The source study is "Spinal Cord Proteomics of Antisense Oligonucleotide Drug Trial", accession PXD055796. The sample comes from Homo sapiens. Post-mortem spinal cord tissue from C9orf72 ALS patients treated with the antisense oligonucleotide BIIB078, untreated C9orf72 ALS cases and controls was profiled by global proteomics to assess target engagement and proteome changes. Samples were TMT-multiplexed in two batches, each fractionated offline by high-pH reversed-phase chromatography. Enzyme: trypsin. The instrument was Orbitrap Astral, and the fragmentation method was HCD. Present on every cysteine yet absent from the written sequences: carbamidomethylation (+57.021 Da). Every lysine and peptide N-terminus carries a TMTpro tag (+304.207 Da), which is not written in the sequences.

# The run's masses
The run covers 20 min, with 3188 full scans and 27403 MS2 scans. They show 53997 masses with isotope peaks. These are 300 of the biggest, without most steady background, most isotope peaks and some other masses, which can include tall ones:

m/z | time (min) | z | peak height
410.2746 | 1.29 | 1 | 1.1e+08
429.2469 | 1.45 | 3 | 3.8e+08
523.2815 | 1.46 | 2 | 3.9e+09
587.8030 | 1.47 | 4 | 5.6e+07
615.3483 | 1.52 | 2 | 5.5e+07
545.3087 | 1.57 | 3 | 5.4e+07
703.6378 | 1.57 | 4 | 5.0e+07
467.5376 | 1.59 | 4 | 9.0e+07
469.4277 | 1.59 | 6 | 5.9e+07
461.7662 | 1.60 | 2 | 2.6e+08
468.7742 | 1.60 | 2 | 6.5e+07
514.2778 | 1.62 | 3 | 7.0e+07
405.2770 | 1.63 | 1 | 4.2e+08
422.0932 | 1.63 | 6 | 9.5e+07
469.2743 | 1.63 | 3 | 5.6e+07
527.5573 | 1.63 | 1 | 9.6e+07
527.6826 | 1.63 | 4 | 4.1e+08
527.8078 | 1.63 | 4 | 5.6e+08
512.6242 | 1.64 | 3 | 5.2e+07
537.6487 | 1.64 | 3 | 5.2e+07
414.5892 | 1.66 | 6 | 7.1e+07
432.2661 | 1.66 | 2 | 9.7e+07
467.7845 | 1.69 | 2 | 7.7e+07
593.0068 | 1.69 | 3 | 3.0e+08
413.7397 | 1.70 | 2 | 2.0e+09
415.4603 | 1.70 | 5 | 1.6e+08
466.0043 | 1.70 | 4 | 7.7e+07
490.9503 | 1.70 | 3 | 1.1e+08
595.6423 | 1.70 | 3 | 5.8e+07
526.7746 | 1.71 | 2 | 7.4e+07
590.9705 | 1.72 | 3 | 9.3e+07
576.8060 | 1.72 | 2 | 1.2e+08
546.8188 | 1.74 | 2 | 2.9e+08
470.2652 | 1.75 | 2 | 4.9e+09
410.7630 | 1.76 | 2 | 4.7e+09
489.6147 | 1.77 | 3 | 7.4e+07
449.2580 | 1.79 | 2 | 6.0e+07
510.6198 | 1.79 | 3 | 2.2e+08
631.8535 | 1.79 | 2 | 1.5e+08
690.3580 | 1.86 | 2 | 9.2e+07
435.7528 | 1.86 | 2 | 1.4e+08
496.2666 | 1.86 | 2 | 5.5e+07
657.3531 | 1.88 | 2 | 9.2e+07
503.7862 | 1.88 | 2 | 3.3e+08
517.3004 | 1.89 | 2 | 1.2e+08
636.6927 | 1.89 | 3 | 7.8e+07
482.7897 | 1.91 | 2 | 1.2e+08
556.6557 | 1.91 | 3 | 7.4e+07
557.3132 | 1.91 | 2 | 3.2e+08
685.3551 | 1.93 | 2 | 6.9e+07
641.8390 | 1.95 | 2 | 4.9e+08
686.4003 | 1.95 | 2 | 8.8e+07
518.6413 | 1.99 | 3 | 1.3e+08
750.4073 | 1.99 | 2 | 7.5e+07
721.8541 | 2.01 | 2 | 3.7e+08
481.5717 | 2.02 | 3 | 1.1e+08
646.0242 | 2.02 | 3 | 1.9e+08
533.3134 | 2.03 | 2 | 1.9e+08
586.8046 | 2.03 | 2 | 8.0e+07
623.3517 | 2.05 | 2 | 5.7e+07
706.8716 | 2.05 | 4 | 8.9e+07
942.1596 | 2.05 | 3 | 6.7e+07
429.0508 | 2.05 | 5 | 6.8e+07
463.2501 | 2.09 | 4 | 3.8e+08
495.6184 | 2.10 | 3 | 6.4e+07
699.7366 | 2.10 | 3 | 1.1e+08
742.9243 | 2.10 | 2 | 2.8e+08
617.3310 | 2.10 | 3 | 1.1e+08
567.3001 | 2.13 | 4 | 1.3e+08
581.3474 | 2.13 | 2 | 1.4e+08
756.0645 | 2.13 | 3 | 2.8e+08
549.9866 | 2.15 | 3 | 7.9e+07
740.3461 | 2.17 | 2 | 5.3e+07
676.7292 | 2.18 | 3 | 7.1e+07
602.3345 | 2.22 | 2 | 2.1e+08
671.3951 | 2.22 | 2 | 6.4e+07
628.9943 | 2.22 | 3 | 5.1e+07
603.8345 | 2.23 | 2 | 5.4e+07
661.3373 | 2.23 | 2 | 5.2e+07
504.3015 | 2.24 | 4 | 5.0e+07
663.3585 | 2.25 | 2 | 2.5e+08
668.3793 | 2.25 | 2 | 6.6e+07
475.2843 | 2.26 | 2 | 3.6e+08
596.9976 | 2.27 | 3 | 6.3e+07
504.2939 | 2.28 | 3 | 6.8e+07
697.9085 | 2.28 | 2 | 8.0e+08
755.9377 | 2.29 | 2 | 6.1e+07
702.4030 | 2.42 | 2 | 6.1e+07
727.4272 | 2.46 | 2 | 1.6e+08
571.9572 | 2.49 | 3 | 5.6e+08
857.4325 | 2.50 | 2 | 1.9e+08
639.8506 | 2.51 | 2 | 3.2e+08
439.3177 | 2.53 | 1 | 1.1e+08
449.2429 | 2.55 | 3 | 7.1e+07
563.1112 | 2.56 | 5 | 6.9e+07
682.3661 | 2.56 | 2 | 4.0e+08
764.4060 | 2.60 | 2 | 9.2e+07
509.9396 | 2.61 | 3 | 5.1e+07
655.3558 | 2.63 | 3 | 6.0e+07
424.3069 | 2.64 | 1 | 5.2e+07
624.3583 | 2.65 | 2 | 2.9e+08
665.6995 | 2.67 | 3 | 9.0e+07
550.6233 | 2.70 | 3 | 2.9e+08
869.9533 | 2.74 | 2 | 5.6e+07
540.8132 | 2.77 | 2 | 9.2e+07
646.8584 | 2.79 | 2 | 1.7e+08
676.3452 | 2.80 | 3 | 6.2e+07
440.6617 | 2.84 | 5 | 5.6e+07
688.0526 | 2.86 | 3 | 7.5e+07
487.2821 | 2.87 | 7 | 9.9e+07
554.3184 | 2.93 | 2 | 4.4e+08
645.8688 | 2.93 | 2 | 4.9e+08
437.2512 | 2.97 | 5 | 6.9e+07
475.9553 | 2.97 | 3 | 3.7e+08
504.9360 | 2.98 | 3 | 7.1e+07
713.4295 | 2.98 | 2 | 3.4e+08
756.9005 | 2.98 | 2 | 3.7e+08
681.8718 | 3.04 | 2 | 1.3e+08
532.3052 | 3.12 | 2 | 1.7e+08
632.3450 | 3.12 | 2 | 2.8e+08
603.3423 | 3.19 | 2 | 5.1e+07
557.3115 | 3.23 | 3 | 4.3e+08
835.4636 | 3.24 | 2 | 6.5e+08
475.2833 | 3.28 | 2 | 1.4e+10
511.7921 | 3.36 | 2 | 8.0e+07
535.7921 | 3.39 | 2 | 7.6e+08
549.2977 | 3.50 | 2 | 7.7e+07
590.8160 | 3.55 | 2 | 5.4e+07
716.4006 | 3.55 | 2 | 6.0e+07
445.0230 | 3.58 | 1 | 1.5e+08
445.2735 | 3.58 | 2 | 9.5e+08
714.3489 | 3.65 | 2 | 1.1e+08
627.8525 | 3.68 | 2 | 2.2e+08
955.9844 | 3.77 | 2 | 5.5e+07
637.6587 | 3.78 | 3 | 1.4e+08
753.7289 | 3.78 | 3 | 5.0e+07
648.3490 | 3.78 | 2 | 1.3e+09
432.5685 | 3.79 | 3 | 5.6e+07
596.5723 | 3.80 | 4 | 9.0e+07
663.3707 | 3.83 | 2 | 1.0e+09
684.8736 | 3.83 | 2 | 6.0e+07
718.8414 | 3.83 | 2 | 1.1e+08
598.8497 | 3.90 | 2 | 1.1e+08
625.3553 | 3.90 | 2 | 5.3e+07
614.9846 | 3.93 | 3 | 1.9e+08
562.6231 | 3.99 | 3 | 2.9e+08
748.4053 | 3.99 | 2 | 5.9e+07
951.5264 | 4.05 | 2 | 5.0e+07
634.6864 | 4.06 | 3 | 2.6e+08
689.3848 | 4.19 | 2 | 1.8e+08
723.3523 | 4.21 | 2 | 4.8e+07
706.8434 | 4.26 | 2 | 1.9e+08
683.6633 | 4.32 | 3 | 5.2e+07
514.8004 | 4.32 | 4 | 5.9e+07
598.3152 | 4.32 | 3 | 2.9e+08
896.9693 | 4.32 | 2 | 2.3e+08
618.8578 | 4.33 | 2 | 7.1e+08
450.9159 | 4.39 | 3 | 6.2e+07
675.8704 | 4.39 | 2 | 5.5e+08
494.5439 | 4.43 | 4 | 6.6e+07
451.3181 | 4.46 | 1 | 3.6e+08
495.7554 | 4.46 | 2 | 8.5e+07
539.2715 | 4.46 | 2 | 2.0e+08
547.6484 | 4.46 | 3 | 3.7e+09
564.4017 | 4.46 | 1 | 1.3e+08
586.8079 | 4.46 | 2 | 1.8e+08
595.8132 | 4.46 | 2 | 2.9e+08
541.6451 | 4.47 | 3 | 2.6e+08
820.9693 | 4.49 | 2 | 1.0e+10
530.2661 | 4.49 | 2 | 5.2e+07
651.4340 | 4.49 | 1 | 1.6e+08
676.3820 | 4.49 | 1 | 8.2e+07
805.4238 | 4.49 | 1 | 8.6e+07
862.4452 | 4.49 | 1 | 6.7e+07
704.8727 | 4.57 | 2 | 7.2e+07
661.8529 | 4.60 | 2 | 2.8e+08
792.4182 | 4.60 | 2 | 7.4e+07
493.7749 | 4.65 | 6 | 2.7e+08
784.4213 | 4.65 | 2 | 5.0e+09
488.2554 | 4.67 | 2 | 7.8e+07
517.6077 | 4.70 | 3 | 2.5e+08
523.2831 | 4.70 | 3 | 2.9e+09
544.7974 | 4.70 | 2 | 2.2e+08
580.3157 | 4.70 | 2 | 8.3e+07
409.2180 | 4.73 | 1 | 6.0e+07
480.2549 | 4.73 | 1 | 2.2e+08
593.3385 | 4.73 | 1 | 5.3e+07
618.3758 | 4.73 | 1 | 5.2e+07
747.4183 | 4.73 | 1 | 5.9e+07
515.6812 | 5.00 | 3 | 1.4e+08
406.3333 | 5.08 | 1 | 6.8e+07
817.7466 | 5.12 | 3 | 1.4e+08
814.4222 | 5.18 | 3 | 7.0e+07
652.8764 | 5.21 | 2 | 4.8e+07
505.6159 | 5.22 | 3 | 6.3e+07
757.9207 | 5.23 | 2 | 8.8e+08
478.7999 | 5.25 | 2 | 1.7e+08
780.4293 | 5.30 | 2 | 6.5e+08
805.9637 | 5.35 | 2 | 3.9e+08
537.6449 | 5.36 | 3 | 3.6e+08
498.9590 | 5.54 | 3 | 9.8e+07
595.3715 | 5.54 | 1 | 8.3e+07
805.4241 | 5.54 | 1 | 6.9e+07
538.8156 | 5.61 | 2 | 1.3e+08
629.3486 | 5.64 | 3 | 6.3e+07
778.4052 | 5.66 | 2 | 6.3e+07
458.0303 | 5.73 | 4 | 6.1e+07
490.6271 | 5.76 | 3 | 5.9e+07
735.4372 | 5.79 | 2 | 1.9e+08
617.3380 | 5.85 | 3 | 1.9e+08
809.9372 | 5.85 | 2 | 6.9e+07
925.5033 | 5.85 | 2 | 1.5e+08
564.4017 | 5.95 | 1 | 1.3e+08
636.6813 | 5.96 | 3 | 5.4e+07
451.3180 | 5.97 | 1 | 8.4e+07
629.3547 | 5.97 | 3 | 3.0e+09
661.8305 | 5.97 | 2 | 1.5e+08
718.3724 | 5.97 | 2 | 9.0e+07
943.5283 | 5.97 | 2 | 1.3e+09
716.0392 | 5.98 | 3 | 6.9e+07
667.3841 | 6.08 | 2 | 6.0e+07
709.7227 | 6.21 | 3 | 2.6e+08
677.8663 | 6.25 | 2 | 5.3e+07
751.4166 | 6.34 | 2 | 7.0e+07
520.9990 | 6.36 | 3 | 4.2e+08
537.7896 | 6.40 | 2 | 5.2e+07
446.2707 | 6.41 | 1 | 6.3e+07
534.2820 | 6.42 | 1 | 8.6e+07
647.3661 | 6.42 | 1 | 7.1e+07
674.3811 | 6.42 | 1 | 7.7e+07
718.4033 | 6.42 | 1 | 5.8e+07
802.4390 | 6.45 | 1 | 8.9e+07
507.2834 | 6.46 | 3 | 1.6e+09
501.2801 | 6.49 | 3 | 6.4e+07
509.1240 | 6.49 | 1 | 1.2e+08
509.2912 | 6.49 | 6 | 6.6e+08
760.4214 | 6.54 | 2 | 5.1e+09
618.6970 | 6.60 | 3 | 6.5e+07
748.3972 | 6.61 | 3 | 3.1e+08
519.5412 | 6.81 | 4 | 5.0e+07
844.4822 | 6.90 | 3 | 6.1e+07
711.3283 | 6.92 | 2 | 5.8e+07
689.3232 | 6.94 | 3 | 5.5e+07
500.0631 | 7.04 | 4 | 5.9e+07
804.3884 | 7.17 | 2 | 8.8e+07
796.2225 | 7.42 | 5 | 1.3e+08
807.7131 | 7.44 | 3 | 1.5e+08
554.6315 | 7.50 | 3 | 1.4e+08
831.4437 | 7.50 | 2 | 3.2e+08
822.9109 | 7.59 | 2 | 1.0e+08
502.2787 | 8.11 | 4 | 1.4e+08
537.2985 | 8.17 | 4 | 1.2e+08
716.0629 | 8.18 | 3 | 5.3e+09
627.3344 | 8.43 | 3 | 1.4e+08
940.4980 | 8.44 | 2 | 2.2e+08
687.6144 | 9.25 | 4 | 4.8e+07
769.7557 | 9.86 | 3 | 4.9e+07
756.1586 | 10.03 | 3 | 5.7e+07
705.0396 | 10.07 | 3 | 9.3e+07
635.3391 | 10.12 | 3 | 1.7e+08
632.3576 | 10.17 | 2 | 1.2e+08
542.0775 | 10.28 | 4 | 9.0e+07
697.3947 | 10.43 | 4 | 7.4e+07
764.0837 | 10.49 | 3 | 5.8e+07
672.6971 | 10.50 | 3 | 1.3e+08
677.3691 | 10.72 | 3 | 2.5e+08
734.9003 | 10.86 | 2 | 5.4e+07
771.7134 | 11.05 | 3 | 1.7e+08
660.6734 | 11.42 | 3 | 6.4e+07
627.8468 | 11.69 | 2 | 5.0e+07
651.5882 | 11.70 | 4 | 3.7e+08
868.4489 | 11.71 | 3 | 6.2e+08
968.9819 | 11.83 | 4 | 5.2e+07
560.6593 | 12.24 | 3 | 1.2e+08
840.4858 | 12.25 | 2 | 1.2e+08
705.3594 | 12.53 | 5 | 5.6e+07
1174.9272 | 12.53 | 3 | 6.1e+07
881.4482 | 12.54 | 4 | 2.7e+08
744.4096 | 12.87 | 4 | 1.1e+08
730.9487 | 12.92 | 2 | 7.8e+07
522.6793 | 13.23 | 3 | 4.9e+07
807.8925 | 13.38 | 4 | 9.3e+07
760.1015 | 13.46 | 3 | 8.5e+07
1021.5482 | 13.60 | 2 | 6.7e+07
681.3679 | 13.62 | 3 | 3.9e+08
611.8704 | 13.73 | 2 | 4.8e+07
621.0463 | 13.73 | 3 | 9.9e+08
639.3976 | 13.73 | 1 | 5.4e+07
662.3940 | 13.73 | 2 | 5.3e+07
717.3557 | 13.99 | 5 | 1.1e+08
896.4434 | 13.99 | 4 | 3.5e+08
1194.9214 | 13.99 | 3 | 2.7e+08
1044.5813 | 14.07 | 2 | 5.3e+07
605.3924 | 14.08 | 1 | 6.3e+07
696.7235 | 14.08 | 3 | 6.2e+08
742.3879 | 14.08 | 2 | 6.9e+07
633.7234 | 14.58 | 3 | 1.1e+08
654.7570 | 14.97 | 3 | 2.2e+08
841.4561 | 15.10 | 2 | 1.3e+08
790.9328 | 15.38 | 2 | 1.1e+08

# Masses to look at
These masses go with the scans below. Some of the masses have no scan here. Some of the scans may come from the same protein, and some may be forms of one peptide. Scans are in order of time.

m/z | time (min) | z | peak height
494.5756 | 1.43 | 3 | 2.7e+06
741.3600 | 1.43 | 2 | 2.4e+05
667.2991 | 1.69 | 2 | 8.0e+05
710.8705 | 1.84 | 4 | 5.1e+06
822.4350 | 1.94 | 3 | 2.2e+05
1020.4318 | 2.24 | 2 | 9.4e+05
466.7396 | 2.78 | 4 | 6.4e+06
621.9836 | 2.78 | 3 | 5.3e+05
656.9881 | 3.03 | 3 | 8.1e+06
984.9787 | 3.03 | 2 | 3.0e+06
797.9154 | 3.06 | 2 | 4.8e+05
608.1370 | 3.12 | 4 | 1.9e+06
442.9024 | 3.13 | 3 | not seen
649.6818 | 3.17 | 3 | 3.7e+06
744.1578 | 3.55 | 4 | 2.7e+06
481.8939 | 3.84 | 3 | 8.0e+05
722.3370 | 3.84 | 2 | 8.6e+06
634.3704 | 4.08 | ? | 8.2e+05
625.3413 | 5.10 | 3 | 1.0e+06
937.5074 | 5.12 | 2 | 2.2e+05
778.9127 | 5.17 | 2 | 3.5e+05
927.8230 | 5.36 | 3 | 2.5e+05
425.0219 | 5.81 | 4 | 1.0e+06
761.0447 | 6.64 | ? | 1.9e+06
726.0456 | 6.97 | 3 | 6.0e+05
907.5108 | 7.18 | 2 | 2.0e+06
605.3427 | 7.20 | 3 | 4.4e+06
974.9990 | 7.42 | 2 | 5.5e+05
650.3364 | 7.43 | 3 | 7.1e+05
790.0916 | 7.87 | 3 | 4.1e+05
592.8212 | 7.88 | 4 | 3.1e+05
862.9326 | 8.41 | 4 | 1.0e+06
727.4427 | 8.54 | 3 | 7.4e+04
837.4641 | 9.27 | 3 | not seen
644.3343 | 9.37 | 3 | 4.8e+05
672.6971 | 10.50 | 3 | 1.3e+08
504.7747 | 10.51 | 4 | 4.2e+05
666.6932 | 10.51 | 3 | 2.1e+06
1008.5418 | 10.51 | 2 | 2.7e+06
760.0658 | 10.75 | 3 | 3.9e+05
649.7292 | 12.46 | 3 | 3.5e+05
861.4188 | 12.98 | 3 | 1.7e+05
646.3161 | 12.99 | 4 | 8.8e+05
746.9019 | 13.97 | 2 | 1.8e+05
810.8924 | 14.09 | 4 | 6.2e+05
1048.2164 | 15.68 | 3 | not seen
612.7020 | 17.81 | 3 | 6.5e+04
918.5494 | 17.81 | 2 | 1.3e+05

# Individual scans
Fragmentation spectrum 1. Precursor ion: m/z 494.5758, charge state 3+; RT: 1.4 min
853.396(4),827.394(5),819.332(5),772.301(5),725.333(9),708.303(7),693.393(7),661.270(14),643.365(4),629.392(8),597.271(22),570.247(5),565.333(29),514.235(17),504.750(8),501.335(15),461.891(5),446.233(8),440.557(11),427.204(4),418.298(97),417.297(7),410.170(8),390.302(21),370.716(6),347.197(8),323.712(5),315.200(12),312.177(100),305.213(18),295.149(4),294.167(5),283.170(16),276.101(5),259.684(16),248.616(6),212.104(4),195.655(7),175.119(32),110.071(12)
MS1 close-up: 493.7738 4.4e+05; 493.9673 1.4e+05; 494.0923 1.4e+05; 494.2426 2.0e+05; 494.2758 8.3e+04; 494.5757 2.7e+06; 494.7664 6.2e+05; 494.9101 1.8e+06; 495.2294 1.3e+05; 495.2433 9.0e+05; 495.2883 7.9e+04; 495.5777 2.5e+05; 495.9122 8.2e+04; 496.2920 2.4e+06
Fragment annotation: 175.119: y1; 312.177: y2; 427.204: y3; 514.235: y4; 661.270: y5; 418.298: b1; 565.333: b2; 693.393: b3; 294.167: y2-H2O; 295.149: y2-NH3; 248.616: y4-H2O++; 597.271: y5-CH4SO; 725.333: y6-CH4SO; 772.301: y6-NH3; 501.335: b2-CH4SO; 629.392: b3-CH4SO; 390.302: a1; 276.101: internal M[Oxidation]Q; 110.071: imm. H; 305.213: intact tag
Shortlist: {"IM[Oxidation]QQM[Oxidation]SDHR": 0.99}

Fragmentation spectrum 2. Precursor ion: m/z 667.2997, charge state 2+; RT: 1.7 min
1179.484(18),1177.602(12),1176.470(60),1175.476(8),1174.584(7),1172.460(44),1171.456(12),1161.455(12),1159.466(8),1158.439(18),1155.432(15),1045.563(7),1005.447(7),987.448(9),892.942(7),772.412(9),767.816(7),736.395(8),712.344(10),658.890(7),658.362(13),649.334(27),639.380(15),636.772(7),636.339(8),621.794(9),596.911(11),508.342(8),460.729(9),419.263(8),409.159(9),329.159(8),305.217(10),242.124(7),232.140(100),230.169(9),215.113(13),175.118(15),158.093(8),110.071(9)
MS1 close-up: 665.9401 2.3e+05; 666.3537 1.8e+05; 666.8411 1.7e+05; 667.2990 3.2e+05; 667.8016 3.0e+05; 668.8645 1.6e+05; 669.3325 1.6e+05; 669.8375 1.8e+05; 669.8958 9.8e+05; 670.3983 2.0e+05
Fragment annotation: 175.118: y1; 232.140: y2; 419.263: b1; 987.448: b5; 1159.466: b7; 158.093: y1-NH3; 215.113: y2-NH3; 329.159: y3-H2O; 639.380: a3
Shortlist: {"NTFCCDGR": 0.98}

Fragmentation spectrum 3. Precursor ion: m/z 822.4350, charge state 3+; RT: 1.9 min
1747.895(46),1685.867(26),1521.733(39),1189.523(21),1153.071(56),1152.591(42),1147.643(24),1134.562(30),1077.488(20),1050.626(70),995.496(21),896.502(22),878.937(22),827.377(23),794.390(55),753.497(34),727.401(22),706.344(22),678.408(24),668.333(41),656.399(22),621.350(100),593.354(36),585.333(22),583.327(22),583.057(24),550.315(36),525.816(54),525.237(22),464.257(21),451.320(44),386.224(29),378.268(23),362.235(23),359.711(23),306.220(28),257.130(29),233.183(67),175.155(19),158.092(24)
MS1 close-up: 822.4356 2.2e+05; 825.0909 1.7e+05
Fragment annotation: 1050.626: y7; 525.816: y7++; 583.327: y8++; 550.315: b3; 621.350: b4; 158.092: y1-NH3; 1147.643: y8-H2O; 378.268: a1; 593.354: a4
Shortlist: {"TSGAPPESNPGDVKGEGTR at M+1": 0.60}

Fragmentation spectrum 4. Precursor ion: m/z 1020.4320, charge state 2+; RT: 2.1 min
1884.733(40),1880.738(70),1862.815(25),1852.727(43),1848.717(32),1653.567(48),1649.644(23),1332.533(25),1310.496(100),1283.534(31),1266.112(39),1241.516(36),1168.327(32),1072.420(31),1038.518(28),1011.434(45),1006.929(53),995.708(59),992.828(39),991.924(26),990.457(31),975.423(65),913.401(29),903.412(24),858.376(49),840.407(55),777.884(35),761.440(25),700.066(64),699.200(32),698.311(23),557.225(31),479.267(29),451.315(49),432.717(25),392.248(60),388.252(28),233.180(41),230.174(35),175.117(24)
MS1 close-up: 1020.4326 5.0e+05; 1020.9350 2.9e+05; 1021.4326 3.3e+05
Fragment annotation: none
Shortlist: unidentified

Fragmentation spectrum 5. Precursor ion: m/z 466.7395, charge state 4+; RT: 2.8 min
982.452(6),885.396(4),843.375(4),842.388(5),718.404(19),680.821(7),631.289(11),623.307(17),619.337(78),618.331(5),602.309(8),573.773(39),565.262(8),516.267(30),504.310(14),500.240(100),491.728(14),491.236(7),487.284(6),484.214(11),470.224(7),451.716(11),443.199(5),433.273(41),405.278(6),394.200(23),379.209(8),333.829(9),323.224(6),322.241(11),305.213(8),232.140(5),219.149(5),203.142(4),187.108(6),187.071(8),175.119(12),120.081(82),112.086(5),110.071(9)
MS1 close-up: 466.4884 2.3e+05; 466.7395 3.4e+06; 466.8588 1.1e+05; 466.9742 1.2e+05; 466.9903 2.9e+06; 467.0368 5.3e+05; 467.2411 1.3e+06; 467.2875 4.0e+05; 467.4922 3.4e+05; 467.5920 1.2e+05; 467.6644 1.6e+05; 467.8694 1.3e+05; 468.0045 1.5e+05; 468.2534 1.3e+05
Fragment annotation: 175.119: y1; 232.140: y2; 379.209: y3; 516.267: y4; 631.289: y5; 394.200: y6++; 451.716: y7++; 500.240: y8++; 333.829: y8+++; 573.773: y9++; 623.307: y10++; 680.821: y11++; 433.273: b1; 504.310: b2; 619.337: b3; 718.404: b4; 885.396: y7-NH3; 443.199: y7-NH3++; 982.452: y8-NH3; 491.236: y8-H2O++; 491.728: y8-NH3++; 565.262: y9-NH3++; 487.284: b2-NH3; 602.309: b3-NH3; 405.278: a1; 187.071: internal AD; 484.214: internal PDRD; 110.071: imm. H; 112.086: imm. R-NH3; 120.081: imm. F; 305.213: intact tag
Shortlist: {"QADVFPDRDHFGR": 0.99}

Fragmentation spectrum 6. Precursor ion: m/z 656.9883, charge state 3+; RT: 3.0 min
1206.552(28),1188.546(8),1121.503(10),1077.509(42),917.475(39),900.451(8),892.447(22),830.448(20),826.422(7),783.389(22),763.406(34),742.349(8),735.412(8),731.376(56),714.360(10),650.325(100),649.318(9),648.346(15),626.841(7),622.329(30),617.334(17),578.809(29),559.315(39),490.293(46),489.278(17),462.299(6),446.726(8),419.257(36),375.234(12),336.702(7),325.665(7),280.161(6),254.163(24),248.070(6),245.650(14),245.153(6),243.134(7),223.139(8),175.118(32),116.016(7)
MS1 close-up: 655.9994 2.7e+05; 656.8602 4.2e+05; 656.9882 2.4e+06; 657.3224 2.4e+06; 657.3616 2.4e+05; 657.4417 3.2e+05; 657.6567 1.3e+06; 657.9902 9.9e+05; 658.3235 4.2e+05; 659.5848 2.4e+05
Fragment annotation: 175.118: y1; 375.234: y3; 489.278: y4; 617.334: y5; 731.376: y6; 830.448: y7; 917.475: y8; 1077.509: y9; 1206.552: y10; 419.257: b1; 490.293: b2; 650.325: b3; 763.406: b4; 892.447: b5; 900.451: y8-NH3; 1188.546: y10-H2O; 1121.503: b7-H2O; 462.299: a2; 622.329: a3; 735.412: a4; 243.134: internal IE; 248.070: internal CS
Shortlist: {"NACIECSVNQNSIR": 0.99}

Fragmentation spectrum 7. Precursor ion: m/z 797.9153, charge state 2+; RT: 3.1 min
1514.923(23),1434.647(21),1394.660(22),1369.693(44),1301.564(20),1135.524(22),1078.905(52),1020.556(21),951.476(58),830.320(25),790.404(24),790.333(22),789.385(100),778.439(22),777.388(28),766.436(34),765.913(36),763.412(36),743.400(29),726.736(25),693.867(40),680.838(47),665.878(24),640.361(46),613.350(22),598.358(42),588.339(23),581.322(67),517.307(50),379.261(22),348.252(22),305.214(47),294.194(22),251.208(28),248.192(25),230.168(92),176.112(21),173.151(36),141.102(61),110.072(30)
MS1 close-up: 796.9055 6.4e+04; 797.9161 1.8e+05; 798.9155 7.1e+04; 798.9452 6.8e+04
Fragment annotation: 581.322: b2; 763.412: y4-NH3; 951.476: b6-CH4SO; 640.361: a3; 305.214: intact tag
Shortlist: {"FESM[Oxidation]AEEK": 0.60}

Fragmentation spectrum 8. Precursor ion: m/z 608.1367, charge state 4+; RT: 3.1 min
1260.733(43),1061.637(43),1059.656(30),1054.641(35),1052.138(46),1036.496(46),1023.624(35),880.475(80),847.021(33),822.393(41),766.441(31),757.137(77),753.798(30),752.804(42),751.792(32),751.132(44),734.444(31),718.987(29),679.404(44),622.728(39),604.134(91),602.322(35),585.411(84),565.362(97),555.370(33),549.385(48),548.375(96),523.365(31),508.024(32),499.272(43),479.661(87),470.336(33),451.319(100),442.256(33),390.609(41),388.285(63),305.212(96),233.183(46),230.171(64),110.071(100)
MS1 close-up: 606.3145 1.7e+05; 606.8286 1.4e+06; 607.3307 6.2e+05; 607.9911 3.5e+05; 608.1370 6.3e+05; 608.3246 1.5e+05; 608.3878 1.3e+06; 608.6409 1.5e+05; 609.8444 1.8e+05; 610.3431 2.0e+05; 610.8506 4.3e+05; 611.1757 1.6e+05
Fragment annotation: 451.319: y1; 565.362: y2; 679.404: y3; 766.441: y4; 880.475: y5; 1260.733: y9; 847.021: y10++; 585.411: b2++; 390.609: b2+++; 718.987: b5++; 479.661: b5+++; 555.370: b7+++; 305.212: intact tag
Shortlist: {"KKPGLLNSNNK": 0.99}

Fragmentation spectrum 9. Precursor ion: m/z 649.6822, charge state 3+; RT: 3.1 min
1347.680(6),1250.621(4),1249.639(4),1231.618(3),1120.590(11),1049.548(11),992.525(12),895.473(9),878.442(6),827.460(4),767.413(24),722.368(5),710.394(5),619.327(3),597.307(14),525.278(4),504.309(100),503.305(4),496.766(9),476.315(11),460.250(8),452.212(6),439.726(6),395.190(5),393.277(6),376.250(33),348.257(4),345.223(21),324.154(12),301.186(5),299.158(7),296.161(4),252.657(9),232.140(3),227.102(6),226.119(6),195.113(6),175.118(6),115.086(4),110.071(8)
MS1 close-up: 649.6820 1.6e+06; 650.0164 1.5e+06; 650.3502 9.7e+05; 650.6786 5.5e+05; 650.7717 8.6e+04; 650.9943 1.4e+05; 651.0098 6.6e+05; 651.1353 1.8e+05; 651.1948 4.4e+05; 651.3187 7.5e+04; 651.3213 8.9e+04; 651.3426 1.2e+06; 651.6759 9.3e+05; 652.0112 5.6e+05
Fragment annotation: 175.118: y1; 232.140: y2; 345.223: y3; 460.250: y4; 597.307: y5; 299.158: y5++; 710.394: y6; 767.413: y7; 895.473: y8; 992.525: y9; 496.766: y9++; 1049.548: y10; 525.278: y10++; 1120.590: y11; 1249.639: y12; 722.368: y14++; 376.250: b1; 504.309: b2; 827.460: b5; 878.442: y8-NH3; 439.726: y8-NH3++; 1231.618: y12-H2O; 348.257: a1; 476.315: a2; 195.113: internal PP; 226.119: internal QP; 227.102: internal PE; 324.154: internal PPE; 395.190: internal PPEA; 452.212: internal QPPE; 110.071: imm. H
Shortlist: {"AQPPEAGPQGLHDLGR": 0.99}

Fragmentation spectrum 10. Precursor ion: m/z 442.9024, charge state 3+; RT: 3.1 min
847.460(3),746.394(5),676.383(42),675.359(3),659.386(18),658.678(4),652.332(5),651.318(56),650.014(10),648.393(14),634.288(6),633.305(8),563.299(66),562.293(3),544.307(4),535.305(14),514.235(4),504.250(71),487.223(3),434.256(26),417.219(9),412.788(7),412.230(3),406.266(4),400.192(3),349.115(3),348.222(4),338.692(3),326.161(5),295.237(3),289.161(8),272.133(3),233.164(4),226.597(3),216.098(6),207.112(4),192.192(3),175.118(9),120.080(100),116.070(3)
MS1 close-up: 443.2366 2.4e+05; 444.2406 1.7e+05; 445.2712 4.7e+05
Fragment annotation: 175.118: y1; 289.161: y2; 417.219: y3; 504.250: y4; 651.318: y5; 326.161: y5++; 434.256: b1; 563.299: b2; 676.383: b3; 272.133: y2-NH3; 400.192: y3-NH3; 487.223: y4-NH3; 633.305: y5-H2O; 634.288: y5-NH3; 746.394: y6-H2O; 406.266: a1; 535.305: a2; 648.393: a3; 216.098: internal SQ; 120.080: imm. F
Shortlist: {"EEIFSQNR": 0.99}

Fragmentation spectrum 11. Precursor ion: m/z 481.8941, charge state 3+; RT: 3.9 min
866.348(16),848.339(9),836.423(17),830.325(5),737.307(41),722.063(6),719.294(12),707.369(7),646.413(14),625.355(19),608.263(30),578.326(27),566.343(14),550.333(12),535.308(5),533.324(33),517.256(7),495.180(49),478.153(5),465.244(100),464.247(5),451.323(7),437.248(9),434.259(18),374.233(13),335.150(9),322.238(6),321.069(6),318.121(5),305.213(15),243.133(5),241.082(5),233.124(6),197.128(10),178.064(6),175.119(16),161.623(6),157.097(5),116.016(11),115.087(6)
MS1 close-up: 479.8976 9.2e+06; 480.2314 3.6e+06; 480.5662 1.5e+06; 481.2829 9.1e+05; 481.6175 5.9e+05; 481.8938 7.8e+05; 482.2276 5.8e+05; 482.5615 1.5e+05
Fragment annotation: 175.119: y1; 335.150: y2; 495.180: y3; 608.263: y4; 737.307: y5; 866.348: y6; 465.244: b1; 578.326: b2; 707.369: b3; 318.121: y2-NH3; 478.153: y3-NH3; 719.294: y5-H2O; 848.339: y6-H2O; 437.248: a1; 550.333: a2; 243.133: internal LE; 321.069: internal CC; 305.213: intact tag
Shortlist: {"CLEELCCR": 0.99}

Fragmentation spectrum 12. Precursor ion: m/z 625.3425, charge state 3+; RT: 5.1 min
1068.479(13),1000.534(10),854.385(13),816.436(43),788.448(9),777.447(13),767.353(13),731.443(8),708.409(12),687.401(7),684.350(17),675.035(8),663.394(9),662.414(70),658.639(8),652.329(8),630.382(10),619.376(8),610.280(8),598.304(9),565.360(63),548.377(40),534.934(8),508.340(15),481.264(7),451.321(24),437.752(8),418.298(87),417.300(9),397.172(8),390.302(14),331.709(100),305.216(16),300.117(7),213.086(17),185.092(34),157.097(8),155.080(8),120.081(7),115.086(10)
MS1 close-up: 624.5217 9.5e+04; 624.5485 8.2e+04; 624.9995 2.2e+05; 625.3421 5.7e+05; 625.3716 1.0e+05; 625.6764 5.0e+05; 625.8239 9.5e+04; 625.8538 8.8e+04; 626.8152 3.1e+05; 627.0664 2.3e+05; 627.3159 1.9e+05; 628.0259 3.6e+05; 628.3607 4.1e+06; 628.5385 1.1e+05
Fragment annotation: 451.321: y1; 508.340: y2; 565.360: y3; 662.414: y4; 331.709: y4++; 777.447: y5; 437.752: y6++; 481.264: y7++; 418.298: b1; 630.382: b3; 687.401: b4; 816.436: b5; 1000.534: b7; 390.302: a1; 788.448: a5; 155.080: internal PG; 157.097: internal PS-CO; 185.092: internal PS; 213.086: internal PN[Deamidated]; 300.117: internal SPD; 397.172: internal PSPD; 305.216: intact tag
Shortlist: {"LPN[Deamidated]GEPSPDPGGK": 0.95}

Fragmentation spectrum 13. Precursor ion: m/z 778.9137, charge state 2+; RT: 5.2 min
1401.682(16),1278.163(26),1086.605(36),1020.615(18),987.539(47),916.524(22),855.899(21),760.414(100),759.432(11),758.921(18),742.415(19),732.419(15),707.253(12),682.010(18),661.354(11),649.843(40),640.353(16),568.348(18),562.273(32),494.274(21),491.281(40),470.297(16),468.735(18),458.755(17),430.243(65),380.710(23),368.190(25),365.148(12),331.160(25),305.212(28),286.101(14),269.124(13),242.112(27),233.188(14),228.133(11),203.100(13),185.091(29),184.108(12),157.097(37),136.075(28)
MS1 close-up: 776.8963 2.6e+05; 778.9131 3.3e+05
Fragment annotation: none
Shortlist: none found

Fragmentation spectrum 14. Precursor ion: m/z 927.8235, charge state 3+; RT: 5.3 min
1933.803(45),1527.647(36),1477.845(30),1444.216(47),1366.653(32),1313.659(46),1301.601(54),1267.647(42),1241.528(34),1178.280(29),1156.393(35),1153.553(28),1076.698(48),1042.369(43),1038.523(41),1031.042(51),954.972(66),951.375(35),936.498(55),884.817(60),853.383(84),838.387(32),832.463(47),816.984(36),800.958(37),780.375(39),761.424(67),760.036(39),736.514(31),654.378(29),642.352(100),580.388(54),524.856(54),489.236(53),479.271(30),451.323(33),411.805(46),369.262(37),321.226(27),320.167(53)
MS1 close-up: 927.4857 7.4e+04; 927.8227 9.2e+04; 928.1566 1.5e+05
Fragment annotation: 451.323: y1; 1038.523: y6; 1153.553: y7; 853.383: y12++; 369.262: b1++; 1076.698: b4
Shortlist: {"KLPEPPDNEDEDEDVK": 0.80}

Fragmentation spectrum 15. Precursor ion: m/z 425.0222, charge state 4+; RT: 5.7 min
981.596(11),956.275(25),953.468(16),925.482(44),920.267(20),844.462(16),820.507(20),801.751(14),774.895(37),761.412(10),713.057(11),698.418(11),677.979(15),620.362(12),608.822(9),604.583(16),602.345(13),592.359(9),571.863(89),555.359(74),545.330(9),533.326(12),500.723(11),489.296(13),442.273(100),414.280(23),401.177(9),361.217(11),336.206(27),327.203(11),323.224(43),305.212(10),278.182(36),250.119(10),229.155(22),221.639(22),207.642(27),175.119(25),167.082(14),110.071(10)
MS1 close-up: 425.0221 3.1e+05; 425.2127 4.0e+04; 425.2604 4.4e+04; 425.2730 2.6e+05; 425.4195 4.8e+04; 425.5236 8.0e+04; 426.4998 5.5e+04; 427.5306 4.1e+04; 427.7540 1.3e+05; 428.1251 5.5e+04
Fragment annotation: 327.203: y3++; 571.863: y5++; 442.273: b1; 221.639: b1++; 555.359: b2; 278.182: b2++; 414.280: a1; 110.071: imm. H; 305.212: intact tag
Shortlist: {"HIKGAMK": 0.70}

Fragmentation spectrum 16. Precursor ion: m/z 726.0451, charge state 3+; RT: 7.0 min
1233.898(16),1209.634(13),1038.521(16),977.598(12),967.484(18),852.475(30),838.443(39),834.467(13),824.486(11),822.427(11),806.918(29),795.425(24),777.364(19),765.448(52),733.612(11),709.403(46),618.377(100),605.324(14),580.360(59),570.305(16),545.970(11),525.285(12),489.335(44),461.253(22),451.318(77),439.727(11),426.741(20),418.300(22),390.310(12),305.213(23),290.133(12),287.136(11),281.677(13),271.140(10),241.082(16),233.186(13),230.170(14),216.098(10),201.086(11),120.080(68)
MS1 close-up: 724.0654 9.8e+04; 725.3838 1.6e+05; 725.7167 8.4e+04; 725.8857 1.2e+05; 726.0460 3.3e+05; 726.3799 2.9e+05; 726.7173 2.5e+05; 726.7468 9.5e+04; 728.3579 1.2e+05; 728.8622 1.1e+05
Fragment annotation: 451.318: y1; 580.360: y2; 709.403: y3; 838.443: y4; 967.484: y5; 1038.521: y6; 418.300: b1; 489.335: b2; 618.377: b3; 765.448: b4; 852.475: b5; 1209.634: b9; 281.677: y2-H2O++; 834.467: b5-H2O; 824.486: a5; 201.086: internal AE; 216.098: internal SQ; 271.140: internal QAA; 287.136: internal SQA; 120.080: imm. F; 305.213: intact tag
Shortlist: {"LAEFSSQAAEEEEK": 0.99}

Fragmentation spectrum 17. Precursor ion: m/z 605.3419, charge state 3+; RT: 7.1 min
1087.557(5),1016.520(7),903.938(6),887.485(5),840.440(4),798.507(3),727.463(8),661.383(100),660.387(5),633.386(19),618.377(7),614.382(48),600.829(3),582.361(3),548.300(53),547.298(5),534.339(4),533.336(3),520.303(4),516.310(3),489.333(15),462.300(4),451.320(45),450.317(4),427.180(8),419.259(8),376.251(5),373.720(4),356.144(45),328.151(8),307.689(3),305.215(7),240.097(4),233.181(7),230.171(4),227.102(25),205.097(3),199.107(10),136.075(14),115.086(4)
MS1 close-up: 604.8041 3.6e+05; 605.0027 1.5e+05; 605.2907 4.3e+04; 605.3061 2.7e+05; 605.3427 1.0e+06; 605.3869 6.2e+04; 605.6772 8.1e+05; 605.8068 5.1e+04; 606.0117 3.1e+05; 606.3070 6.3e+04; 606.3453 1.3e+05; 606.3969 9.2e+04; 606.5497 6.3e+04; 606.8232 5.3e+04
Fragment annotation: 451.320: y1; 614.382: y2; 727.463: y3; 798.507: y4; 419.259: b1; 548.300: b2; 661.383: b3; 887.485: b5; 1016.520: b6; 1087.557: b7; 520.303: a2; 633.386: a3; 199.107: internal PE-CO; 227.102: internal PE; 356.144: internal PEE; 427.180: internal PEEA; 136.075: imm. Y; 305.215: intact tag
Shortlist: {"NEIPEEALYK": 0.99}

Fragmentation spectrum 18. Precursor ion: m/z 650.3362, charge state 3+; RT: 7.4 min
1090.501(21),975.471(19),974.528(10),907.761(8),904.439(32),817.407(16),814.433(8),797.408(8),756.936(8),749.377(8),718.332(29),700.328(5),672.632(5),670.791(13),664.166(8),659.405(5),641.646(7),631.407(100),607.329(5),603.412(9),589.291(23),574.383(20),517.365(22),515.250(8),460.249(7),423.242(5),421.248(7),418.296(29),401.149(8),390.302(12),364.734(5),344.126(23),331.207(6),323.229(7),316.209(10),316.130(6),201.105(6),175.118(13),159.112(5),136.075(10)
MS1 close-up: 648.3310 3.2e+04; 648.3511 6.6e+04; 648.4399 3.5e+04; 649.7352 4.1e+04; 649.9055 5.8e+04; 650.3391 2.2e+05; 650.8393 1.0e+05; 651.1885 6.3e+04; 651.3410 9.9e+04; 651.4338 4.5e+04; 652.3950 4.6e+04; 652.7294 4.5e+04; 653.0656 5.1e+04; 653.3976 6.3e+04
Fragment annotation: 175.118: y1; 331.207: y3; 460.249: y4; 589.291: y5; 718.332: y6; 817.407: y7; 904.439: y8; 975.471: y9; 1090.501: y10; 418.296: b1; 517.365: b2; 574.383: b3; 631.407: b4; 974.528: b7; 700.328: y6-H2O; 390.302: a1; 603.412: a4; 344.126: internal PMD; 401.149: internal GPMD
Shortlist: {"LVGGPMDASVEEEGVR": 0.99}

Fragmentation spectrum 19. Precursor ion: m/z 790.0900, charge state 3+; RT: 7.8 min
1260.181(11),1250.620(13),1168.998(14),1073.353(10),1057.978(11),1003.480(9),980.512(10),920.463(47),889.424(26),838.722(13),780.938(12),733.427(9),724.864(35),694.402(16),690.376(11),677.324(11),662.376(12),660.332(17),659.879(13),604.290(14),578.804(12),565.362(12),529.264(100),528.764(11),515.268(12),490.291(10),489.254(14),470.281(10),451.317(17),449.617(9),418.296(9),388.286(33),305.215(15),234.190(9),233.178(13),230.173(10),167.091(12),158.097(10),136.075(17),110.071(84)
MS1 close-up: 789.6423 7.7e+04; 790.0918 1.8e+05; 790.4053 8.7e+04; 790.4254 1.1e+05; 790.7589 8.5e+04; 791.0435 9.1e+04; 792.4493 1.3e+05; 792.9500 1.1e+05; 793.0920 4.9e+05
Fragment annotation: 451.317: y1; 565.362: y2; 694.402: y3; 690.376: b3; 920.463: b5; 529.264: b6++; 578.804: b7++; 660.332: b8++; 724.864: b9++; 662.376: a3; 110.071: imm. H; 136.075: imm. Y; 305.215: intact tag
Shortlist: {"QQETEHVYELLENK": 0.99}

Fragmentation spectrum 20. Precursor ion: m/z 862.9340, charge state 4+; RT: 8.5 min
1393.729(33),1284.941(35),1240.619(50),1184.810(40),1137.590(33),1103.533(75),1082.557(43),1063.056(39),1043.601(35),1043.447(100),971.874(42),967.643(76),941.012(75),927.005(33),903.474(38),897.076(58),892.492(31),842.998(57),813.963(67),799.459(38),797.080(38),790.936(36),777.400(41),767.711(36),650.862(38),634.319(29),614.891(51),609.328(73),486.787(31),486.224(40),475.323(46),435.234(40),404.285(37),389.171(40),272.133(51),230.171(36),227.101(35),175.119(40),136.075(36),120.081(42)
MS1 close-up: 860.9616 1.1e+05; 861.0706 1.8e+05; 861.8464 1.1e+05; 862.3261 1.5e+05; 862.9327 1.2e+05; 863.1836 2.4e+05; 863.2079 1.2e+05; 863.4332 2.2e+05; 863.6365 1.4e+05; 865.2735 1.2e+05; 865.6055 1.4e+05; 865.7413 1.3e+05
Fragment annotation: 175.119: y1; 435.234: y3; 1043.447: y9; 404.285: b1; 799.459: b9++; 941.012: b12++; 790.936: b9-NH3++; 120.081: imm. F; 136.075: imm. Y
Shortlist: {"VQAENDFGKGPEPESVIGYSGEDYPR": 0.60}

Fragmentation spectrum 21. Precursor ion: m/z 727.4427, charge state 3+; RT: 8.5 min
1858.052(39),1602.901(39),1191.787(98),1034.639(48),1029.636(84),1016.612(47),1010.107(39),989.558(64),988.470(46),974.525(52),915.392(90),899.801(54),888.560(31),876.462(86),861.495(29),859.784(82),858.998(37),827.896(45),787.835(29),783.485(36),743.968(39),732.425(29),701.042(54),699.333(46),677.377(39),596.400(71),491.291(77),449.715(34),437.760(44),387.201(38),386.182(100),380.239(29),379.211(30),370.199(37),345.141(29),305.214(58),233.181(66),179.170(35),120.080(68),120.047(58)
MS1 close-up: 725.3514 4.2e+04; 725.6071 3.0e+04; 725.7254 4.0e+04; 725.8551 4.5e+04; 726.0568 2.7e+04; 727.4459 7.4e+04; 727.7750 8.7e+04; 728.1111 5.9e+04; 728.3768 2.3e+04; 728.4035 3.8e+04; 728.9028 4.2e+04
Fragment annotation: 1191.787: y5; 596.400: y5++; 491.291: b1; 677.377: b2; 876.462: b4; 989.558: b5; 743.968: y8-NH3++; 386.182: internal WQA; 305.214: intact tag
Shortlist: {"WWQALPPNKK": 0.90}

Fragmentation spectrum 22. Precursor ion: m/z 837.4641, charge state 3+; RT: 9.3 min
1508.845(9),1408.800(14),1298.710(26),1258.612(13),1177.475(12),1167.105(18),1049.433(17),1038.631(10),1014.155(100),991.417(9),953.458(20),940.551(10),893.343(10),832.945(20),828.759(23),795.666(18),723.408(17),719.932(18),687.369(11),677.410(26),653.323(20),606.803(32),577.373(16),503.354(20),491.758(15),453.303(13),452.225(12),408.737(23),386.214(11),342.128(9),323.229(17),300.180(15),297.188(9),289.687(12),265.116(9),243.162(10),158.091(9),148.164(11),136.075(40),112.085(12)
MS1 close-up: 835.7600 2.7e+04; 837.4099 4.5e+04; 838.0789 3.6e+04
Fragment annotation: none
Shortlist: unidentified

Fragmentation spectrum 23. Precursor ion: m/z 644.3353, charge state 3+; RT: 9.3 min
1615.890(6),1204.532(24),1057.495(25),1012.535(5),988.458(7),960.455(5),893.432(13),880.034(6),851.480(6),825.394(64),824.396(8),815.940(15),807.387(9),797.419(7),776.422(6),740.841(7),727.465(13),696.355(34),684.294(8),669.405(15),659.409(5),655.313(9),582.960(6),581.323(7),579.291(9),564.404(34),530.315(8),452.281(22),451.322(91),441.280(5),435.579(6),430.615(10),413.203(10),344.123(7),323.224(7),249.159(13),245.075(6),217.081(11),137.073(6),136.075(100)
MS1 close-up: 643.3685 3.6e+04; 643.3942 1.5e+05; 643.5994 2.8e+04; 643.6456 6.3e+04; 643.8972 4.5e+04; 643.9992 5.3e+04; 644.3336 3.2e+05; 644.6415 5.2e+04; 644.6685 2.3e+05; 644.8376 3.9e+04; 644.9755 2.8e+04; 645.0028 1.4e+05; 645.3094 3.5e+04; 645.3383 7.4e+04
Fragment annotation: 451.322: y1; 564.404: y2; 727.465: y3; 452.281: b1; 581.323: b2; 696.355: b3; 825.394: b4; 988.458: b5; 1204.532: b7; 807.387: b4-H2O; 217.081: internal SE; 245.075: internal ED; 136.075: imm. Y
Shortlist: {"FEDEYSEYLK": 0.99}

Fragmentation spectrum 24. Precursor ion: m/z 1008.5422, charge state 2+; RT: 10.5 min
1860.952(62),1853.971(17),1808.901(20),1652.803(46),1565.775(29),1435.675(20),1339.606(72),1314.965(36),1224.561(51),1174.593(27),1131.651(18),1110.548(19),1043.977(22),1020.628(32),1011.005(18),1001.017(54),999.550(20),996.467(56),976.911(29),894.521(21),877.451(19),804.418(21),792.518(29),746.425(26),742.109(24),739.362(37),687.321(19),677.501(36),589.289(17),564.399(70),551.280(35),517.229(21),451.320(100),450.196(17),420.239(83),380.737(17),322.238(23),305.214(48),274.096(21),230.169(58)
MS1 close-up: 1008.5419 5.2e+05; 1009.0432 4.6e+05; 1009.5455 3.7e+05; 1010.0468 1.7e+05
Fragment annotation: 451.320: y1; 564.399: y2; 677.501: y3; 792.518: y4; 1020.628: y6; 420.239: b1; 551.280: b2; 739.362: b4; 996.467: b6; 1224.561: b8; 1339.606: b9; 1565.775: b11; 1131.651: y7-NH3; 1435.675: b10-NH3; 999.550: parent-H2O++; 305.214: intact tag
Shortlist: {"DMTSEQLDDILK": 0.99}

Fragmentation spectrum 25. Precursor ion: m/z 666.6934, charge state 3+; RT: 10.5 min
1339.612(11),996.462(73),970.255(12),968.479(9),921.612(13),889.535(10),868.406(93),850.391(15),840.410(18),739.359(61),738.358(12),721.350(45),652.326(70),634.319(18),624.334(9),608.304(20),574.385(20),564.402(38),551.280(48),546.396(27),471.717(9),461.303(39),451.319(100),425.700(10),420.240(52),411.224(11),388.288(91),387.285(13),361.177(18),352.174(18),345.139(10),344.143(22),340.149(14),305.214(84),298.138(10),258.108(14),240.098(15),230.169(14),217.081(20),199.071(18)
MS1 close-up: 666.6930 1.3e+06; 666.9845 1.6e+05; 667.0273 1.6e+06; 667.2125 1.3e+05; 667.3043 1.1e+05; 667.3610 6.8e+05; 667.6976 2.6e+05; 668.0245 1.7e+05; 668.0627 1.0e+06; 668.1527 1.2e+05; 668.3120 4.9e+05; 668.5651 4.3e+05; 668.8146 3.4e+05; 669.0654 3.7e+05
Fragment annotation: none
Shortlist: unassigned

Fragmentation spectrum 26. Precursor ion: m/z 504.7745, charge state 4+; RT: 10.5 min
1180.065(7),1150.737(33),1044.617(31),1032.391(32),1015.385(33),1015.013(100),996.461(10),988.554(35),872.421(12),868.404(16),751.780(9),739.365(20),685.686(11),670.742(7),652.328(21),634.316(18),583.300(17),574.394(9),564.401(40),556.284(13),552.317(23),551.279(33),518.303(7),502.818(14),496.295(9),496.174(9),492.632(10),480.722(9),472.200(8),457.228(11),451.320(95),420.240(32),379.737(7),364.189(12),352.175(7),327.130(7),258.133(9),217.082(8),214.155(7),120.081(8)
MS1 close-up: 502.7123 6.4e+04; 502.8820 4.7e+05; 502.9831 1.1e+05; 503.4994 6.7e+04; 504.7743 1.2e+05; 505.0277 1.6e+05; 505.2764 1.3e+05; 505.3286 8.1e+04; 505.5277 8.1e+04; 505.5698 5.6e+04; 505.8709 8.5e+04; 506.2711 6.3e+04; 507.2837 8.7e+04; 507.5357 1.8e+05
Same neutral mass as scan 24, in a different charge state and at about the same time. Shared peaks include scan 24's b1, b2, b4, b6, y1 and y2.
Fragment annotation: 451.320: y1; 564.401: y2; 420.240: b1; 551.279: b2; 652.328: b3; 739.365: b4; 868.404: b5; 996.461: b6; 634.316: b3-H2O; 457.228: internal LDDI; 472.200: internal QLDD
Shortlist: {"DMTSEQLDDILK": 0.99}

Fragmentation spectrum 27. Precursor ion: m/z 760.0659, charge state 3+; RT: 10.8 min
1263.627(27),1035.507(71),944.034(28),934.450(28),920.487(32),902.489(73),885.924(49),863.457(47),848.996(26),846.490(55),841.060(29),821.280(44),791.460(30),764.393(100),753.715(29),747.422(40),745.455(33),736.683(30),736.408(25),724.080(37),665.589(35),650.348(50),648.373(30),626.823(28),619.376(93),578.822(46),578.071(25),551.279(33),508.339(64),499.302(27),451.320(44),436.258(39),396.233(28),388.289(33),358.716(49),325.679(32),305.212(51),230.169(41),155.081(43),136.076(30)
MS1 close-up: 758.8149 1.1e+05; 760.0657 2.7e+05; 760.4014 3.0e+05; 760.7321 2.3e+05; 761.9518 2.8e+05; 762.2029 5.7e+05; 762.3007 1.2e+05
Fragment annotation: none
Shortlist: not identified

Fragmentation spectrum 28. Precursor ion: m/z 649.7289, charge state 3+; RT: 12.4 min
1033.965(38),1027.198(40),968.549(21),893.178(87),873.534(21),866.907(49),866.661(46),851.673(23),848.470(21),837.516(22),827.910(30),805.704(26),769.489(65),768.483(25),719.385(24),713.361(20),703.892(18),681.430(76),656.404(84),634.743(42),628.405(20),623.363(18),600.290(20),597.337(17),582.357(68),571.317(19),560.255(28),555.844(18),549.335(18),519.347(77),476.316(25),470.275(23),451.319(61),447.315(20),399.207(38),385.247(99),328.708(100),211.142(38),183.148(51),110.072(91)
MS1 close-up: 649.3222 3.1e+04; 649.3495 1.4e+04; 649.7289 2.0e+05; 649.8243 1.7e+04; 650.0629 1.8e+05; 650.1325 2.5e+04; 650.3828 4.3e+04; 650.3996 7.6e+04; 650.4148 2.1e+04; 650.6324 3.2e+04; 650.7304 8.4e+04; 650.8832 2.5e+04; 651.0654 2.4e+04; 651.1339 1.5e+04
Fragment annotation: 451.319: y1; 582.357: y2; 681.430: y3; 837.516: y5; 968.549: y6; 519.347: b2; 656.404: b3; 328.708: b3++; 769.489: b4; 385.247: b4++; 555.844: b7++; 628.405: a3; 183.148: internal LP-CO; 211.142: internal LP; 399.207: internal PIMG; 110.072: imm. H
Shortlist: {"TLHLPIMGVVMK": 0.99}

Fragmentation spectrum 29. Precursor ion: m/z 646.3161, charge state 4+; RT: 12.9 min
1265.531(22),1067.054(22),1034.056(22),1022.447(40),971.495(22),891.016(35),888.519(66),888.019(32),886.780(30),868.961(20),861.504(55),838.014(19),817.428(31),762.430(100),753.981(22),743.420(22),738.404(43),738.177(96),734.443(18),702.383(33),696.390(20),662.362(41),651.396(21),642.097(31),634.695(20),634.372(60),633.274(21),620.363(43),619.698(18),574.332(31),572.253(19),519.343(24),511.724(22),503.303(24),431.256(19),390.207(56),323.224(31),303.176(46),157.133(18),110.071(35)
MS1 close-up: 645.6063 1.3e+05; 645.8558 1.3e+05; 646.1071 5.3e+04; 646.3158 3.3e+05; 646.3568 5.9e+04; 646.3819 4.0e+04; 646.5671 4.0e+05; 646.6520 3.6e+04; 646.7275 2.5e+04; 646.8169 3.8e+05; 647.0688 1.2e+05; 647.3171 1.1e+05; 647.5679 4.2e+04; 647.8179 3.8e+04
Fragment annotation: 303.176: y2; 390.207: y3; 574.332: y5; 702.383: y6; 1022.447: y8; 511.724: y8++; 1265.531: y10; 633.274: y10++; 519.343: b2; 634.372: b3; 762.430: b4; 861.504: b5
Shortlist: {"TLDQVLEDVDQCCQALSQR": 0.99}

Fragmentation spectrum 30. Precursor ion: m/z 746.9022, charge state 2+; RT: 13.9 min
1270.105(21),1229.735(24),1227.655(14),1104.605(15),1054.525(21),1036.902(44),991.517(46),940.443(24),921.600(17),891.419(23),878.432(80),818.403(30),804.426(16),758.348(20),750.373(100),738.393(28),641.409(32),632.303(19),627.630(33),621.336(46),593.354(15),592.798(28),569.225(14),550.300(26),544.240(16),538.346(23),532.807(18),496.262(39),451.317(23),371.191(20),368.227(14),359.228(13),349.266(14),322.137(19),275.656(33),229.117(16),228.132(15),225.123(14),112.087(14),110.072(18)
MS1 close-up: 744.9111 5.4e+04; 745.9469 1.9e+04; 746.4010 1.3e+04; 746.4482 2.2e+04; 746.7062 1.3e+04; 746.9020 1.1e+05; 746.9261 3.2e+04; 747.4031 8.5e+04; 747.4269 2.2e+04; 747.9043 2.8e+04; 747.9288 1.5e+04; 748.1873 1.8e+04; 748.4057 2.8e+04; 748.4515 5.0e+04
Fragment annotation: 550.300: b2; 621.336: b3; 750.373: b4; 878.432: b5; 991.517: b6; 1104.605: b7; 371.191: y3-H2O; 738.393: parent-NH3++
Shortlist: {"NMAEQIIQEI": 0.99}

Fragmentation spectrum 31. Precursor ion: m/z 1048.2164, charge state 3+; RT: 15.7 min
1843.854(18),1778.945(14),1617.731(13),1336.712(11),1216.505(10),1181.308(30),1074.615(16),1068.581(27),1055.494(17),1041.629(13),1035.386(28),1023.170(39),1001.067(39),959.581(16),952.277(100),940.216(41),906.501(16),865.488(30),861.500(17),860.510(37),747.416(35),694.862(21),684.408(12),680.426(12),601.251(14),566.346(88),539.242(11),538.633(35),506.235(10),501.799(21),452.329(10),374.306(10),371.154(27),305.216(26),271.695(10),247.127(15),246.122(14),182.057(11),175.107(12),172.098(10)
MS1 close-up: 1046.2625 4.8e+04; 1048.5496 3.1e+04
Fragment annotation: 566.346: y2; 747.416: b4; 860.510: b5; 959.581: b6; 1074.615: b7; 305.216: intact tag
Shortlist: {"DDLVLVDSPGTDVTTELDSWIDK at M+1": 0.60}

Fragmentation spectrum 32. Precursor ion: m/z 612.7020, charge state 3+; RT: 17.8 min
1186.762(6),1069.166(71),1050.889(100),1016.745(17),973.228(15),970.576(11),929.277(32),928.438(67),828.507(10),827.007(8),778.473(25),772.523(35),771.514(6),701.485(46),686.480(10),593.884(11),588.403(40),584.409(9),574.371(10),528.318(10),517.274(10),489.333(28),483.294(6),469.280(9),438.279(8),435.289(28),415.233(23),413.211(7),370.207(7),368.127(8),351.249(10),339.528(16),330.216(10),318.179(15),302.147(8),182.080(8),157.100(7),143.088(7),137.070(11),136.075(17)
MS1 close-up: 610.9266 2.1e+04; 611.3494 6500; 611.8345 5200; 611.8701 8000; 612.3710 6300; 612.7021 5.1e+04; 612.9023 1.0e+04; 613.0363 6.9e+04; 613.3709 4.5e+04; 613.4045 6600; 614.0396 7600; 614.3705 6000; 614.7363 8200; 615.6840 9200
Fragment annotation: 182.080: y1; 489.333: b2; 588.403: b3; 701.485: b4; 772.523: b5; 318.179: internal LFG; 370.207: internal GIAQ; 415.233: internal PLFG; 528.318: internal PLFGI; 136.075: imm. Y
Shortlist: {"ALVIAPLFGIAQGVY": 0.90}

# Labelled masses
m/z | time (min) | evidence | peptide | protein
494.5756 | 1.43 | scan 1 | IM[Oxidation]QQM[Oxidation]SDHR | DDAH1
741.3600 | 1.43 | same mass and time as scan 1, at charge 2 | IM[Oxidation]QQM[Oxidation]SDHR | DDAH1
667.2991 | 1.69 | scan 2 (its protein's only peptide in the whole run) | NTFCCDGR | ZDHHC9 (rests on one peptide)
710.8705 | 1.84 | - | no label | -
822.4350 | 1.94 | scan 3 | TSGAPPESNPGDVKGEGTR at M+1 (uncertain) | NFASC, if the peptide is right
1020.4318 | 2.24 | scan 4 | no label | -
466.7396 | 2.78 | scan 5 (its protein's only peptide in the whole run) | QADVFPDRDHFGR | MCCC2 (rests on one peptide)
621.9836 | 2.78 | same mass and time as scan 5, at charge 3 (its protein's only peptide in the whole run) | QADVFPDRDHFGR | MCCC2 (rests on one peptide)
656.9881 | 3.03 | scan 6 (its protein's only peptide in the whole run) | NACIECSVNQNSIR | ATXN10 (rests on one peptide)
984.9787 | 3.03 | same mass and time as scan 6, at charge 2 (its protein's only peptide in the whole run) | NACIECSVNQNSIR | ATXN10 (rests on one peptide)
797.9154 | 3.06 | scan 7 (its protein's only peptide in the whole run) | FESM[Oxidation]AEEK (uncertain) | HCLS1, if the peptide is right (rests on one peptide)
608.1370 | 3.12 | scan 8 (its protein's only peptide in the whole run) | KKPGLLNSNNK | ZMYND8 (rests on one peptide)
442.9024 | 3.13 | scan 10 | EEIFSQNR | MYH14
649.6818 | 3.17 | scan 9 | AQPPEAGPQGLHDLGR | ESYT2
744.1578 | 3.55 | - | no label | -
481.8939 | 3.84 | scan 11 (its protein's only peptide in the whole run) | CLEELCCR | P2RX7 (rests on one peptide)
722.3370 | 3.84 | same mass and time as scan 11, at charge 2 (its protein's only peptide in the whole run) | CLEELCCR | P2RX7 (rests on one peptide)
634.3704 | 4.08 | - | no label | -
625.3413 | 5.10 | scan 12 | LPN[Deamidated]GEPSPDPGGK | TSC22D4
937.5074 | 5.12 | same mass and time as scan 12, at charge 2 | LPN[Deamidated]GEPSPDPGGK | TSC22D4
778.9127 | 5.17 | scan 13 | no label | -
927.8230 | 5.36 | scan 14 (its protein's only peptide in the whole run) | KLPEPPDNEDEDEDVK (uncertain) | ABCA5, if the peptide is right (rests on one peptide)
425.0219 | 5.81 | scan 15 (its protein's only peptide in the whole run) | HIKGAMK (uncertain) | OR7A10, if the peptide is right (rests on one peptide)
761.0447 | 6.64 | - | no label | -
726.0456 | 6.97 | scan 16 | LAEFSSQAAEEEEK | MYH14
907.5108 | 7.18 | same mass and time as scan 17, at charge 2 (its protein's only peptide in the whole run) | NEIPEEALYK | ATP2B1 (rests on one peptide)
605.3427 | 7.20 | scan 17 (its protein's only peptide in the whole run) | NEIPEEALYK | ATP2B1 (rests on one peptide)
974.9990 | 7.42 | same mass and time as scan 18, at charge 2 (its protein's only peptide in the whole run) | LVGGPMDASVEEEGVR | CST3 (rests on one peptide)
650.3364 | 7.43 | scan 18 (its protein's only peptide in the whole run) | LVGGPMDASVEEEGVR | CST3 (rests on one peptide)
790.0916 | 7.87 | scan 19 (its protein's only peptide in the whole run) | QQETEHVYELLENK | PDE4DIP (rests on one peptide)
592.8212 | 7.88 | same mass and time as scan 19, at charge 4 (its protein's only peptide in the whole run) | QQETEHVYELLENK | PDE4DIP (rests on one peptide)
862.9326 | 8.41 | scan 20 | VQAENDFGKGPEPESVIGYSGEDYPR (uncertain) | NFASC, if the peptide is right
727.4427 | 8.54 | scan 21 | WWQALPPNKK | OMA1
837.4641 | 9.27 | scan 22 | no label | -
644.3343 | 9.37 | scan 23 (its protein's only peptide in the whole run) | FEDEYSEYLK | PPIL3 (rests on one peptide)
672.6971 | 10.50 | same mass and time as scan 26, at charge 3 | DMTSEQLDDILK | ATP1A1
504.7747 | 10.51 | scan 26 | DMTSEQLDDILK | ATP1A1
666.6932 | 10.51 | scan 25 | no label | -
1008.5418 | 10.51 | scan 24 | DMTSEQLDDILK | ATP1A1
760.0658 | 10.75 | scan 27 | no label | -
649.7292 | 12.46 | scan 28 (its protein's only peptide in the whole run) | TLHLPIMGVVMK | DENND6A (rests on one peptide)
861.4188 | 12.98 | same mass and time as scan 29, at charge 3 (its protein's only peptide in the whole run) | TLDQVLEDVDQCCQALSQR | MTX2 (rests on one peptide)
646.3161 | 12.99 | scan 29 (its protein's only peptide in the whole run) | TLDQVLEDVDQCCQALSQR | MTX2 (rests on one peptide)
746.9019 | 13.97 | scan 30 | NMAEQIIQEI | TKT
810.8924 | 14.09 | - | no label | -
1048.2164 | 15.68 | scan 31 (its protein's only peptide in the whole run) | DDLVLVDSPGTDVTTELDSWIDK at M+1 (uncertain) | MFN1, if the peptide is right (rests on one peptide)
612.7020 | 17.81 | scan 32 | ALVIAPLFGIAQGVY | SLC25A18
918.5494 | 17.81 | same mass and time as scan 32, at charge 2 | ALVIAPLFGIAQGVY | SLC25A18

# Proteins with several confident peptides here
- Scans 10 and 16: 2 peptides of Myosin-14 (MYH14, Q7Z406). These scans cover residues 1025-1038 and 1686-1693 of its 1995 residues.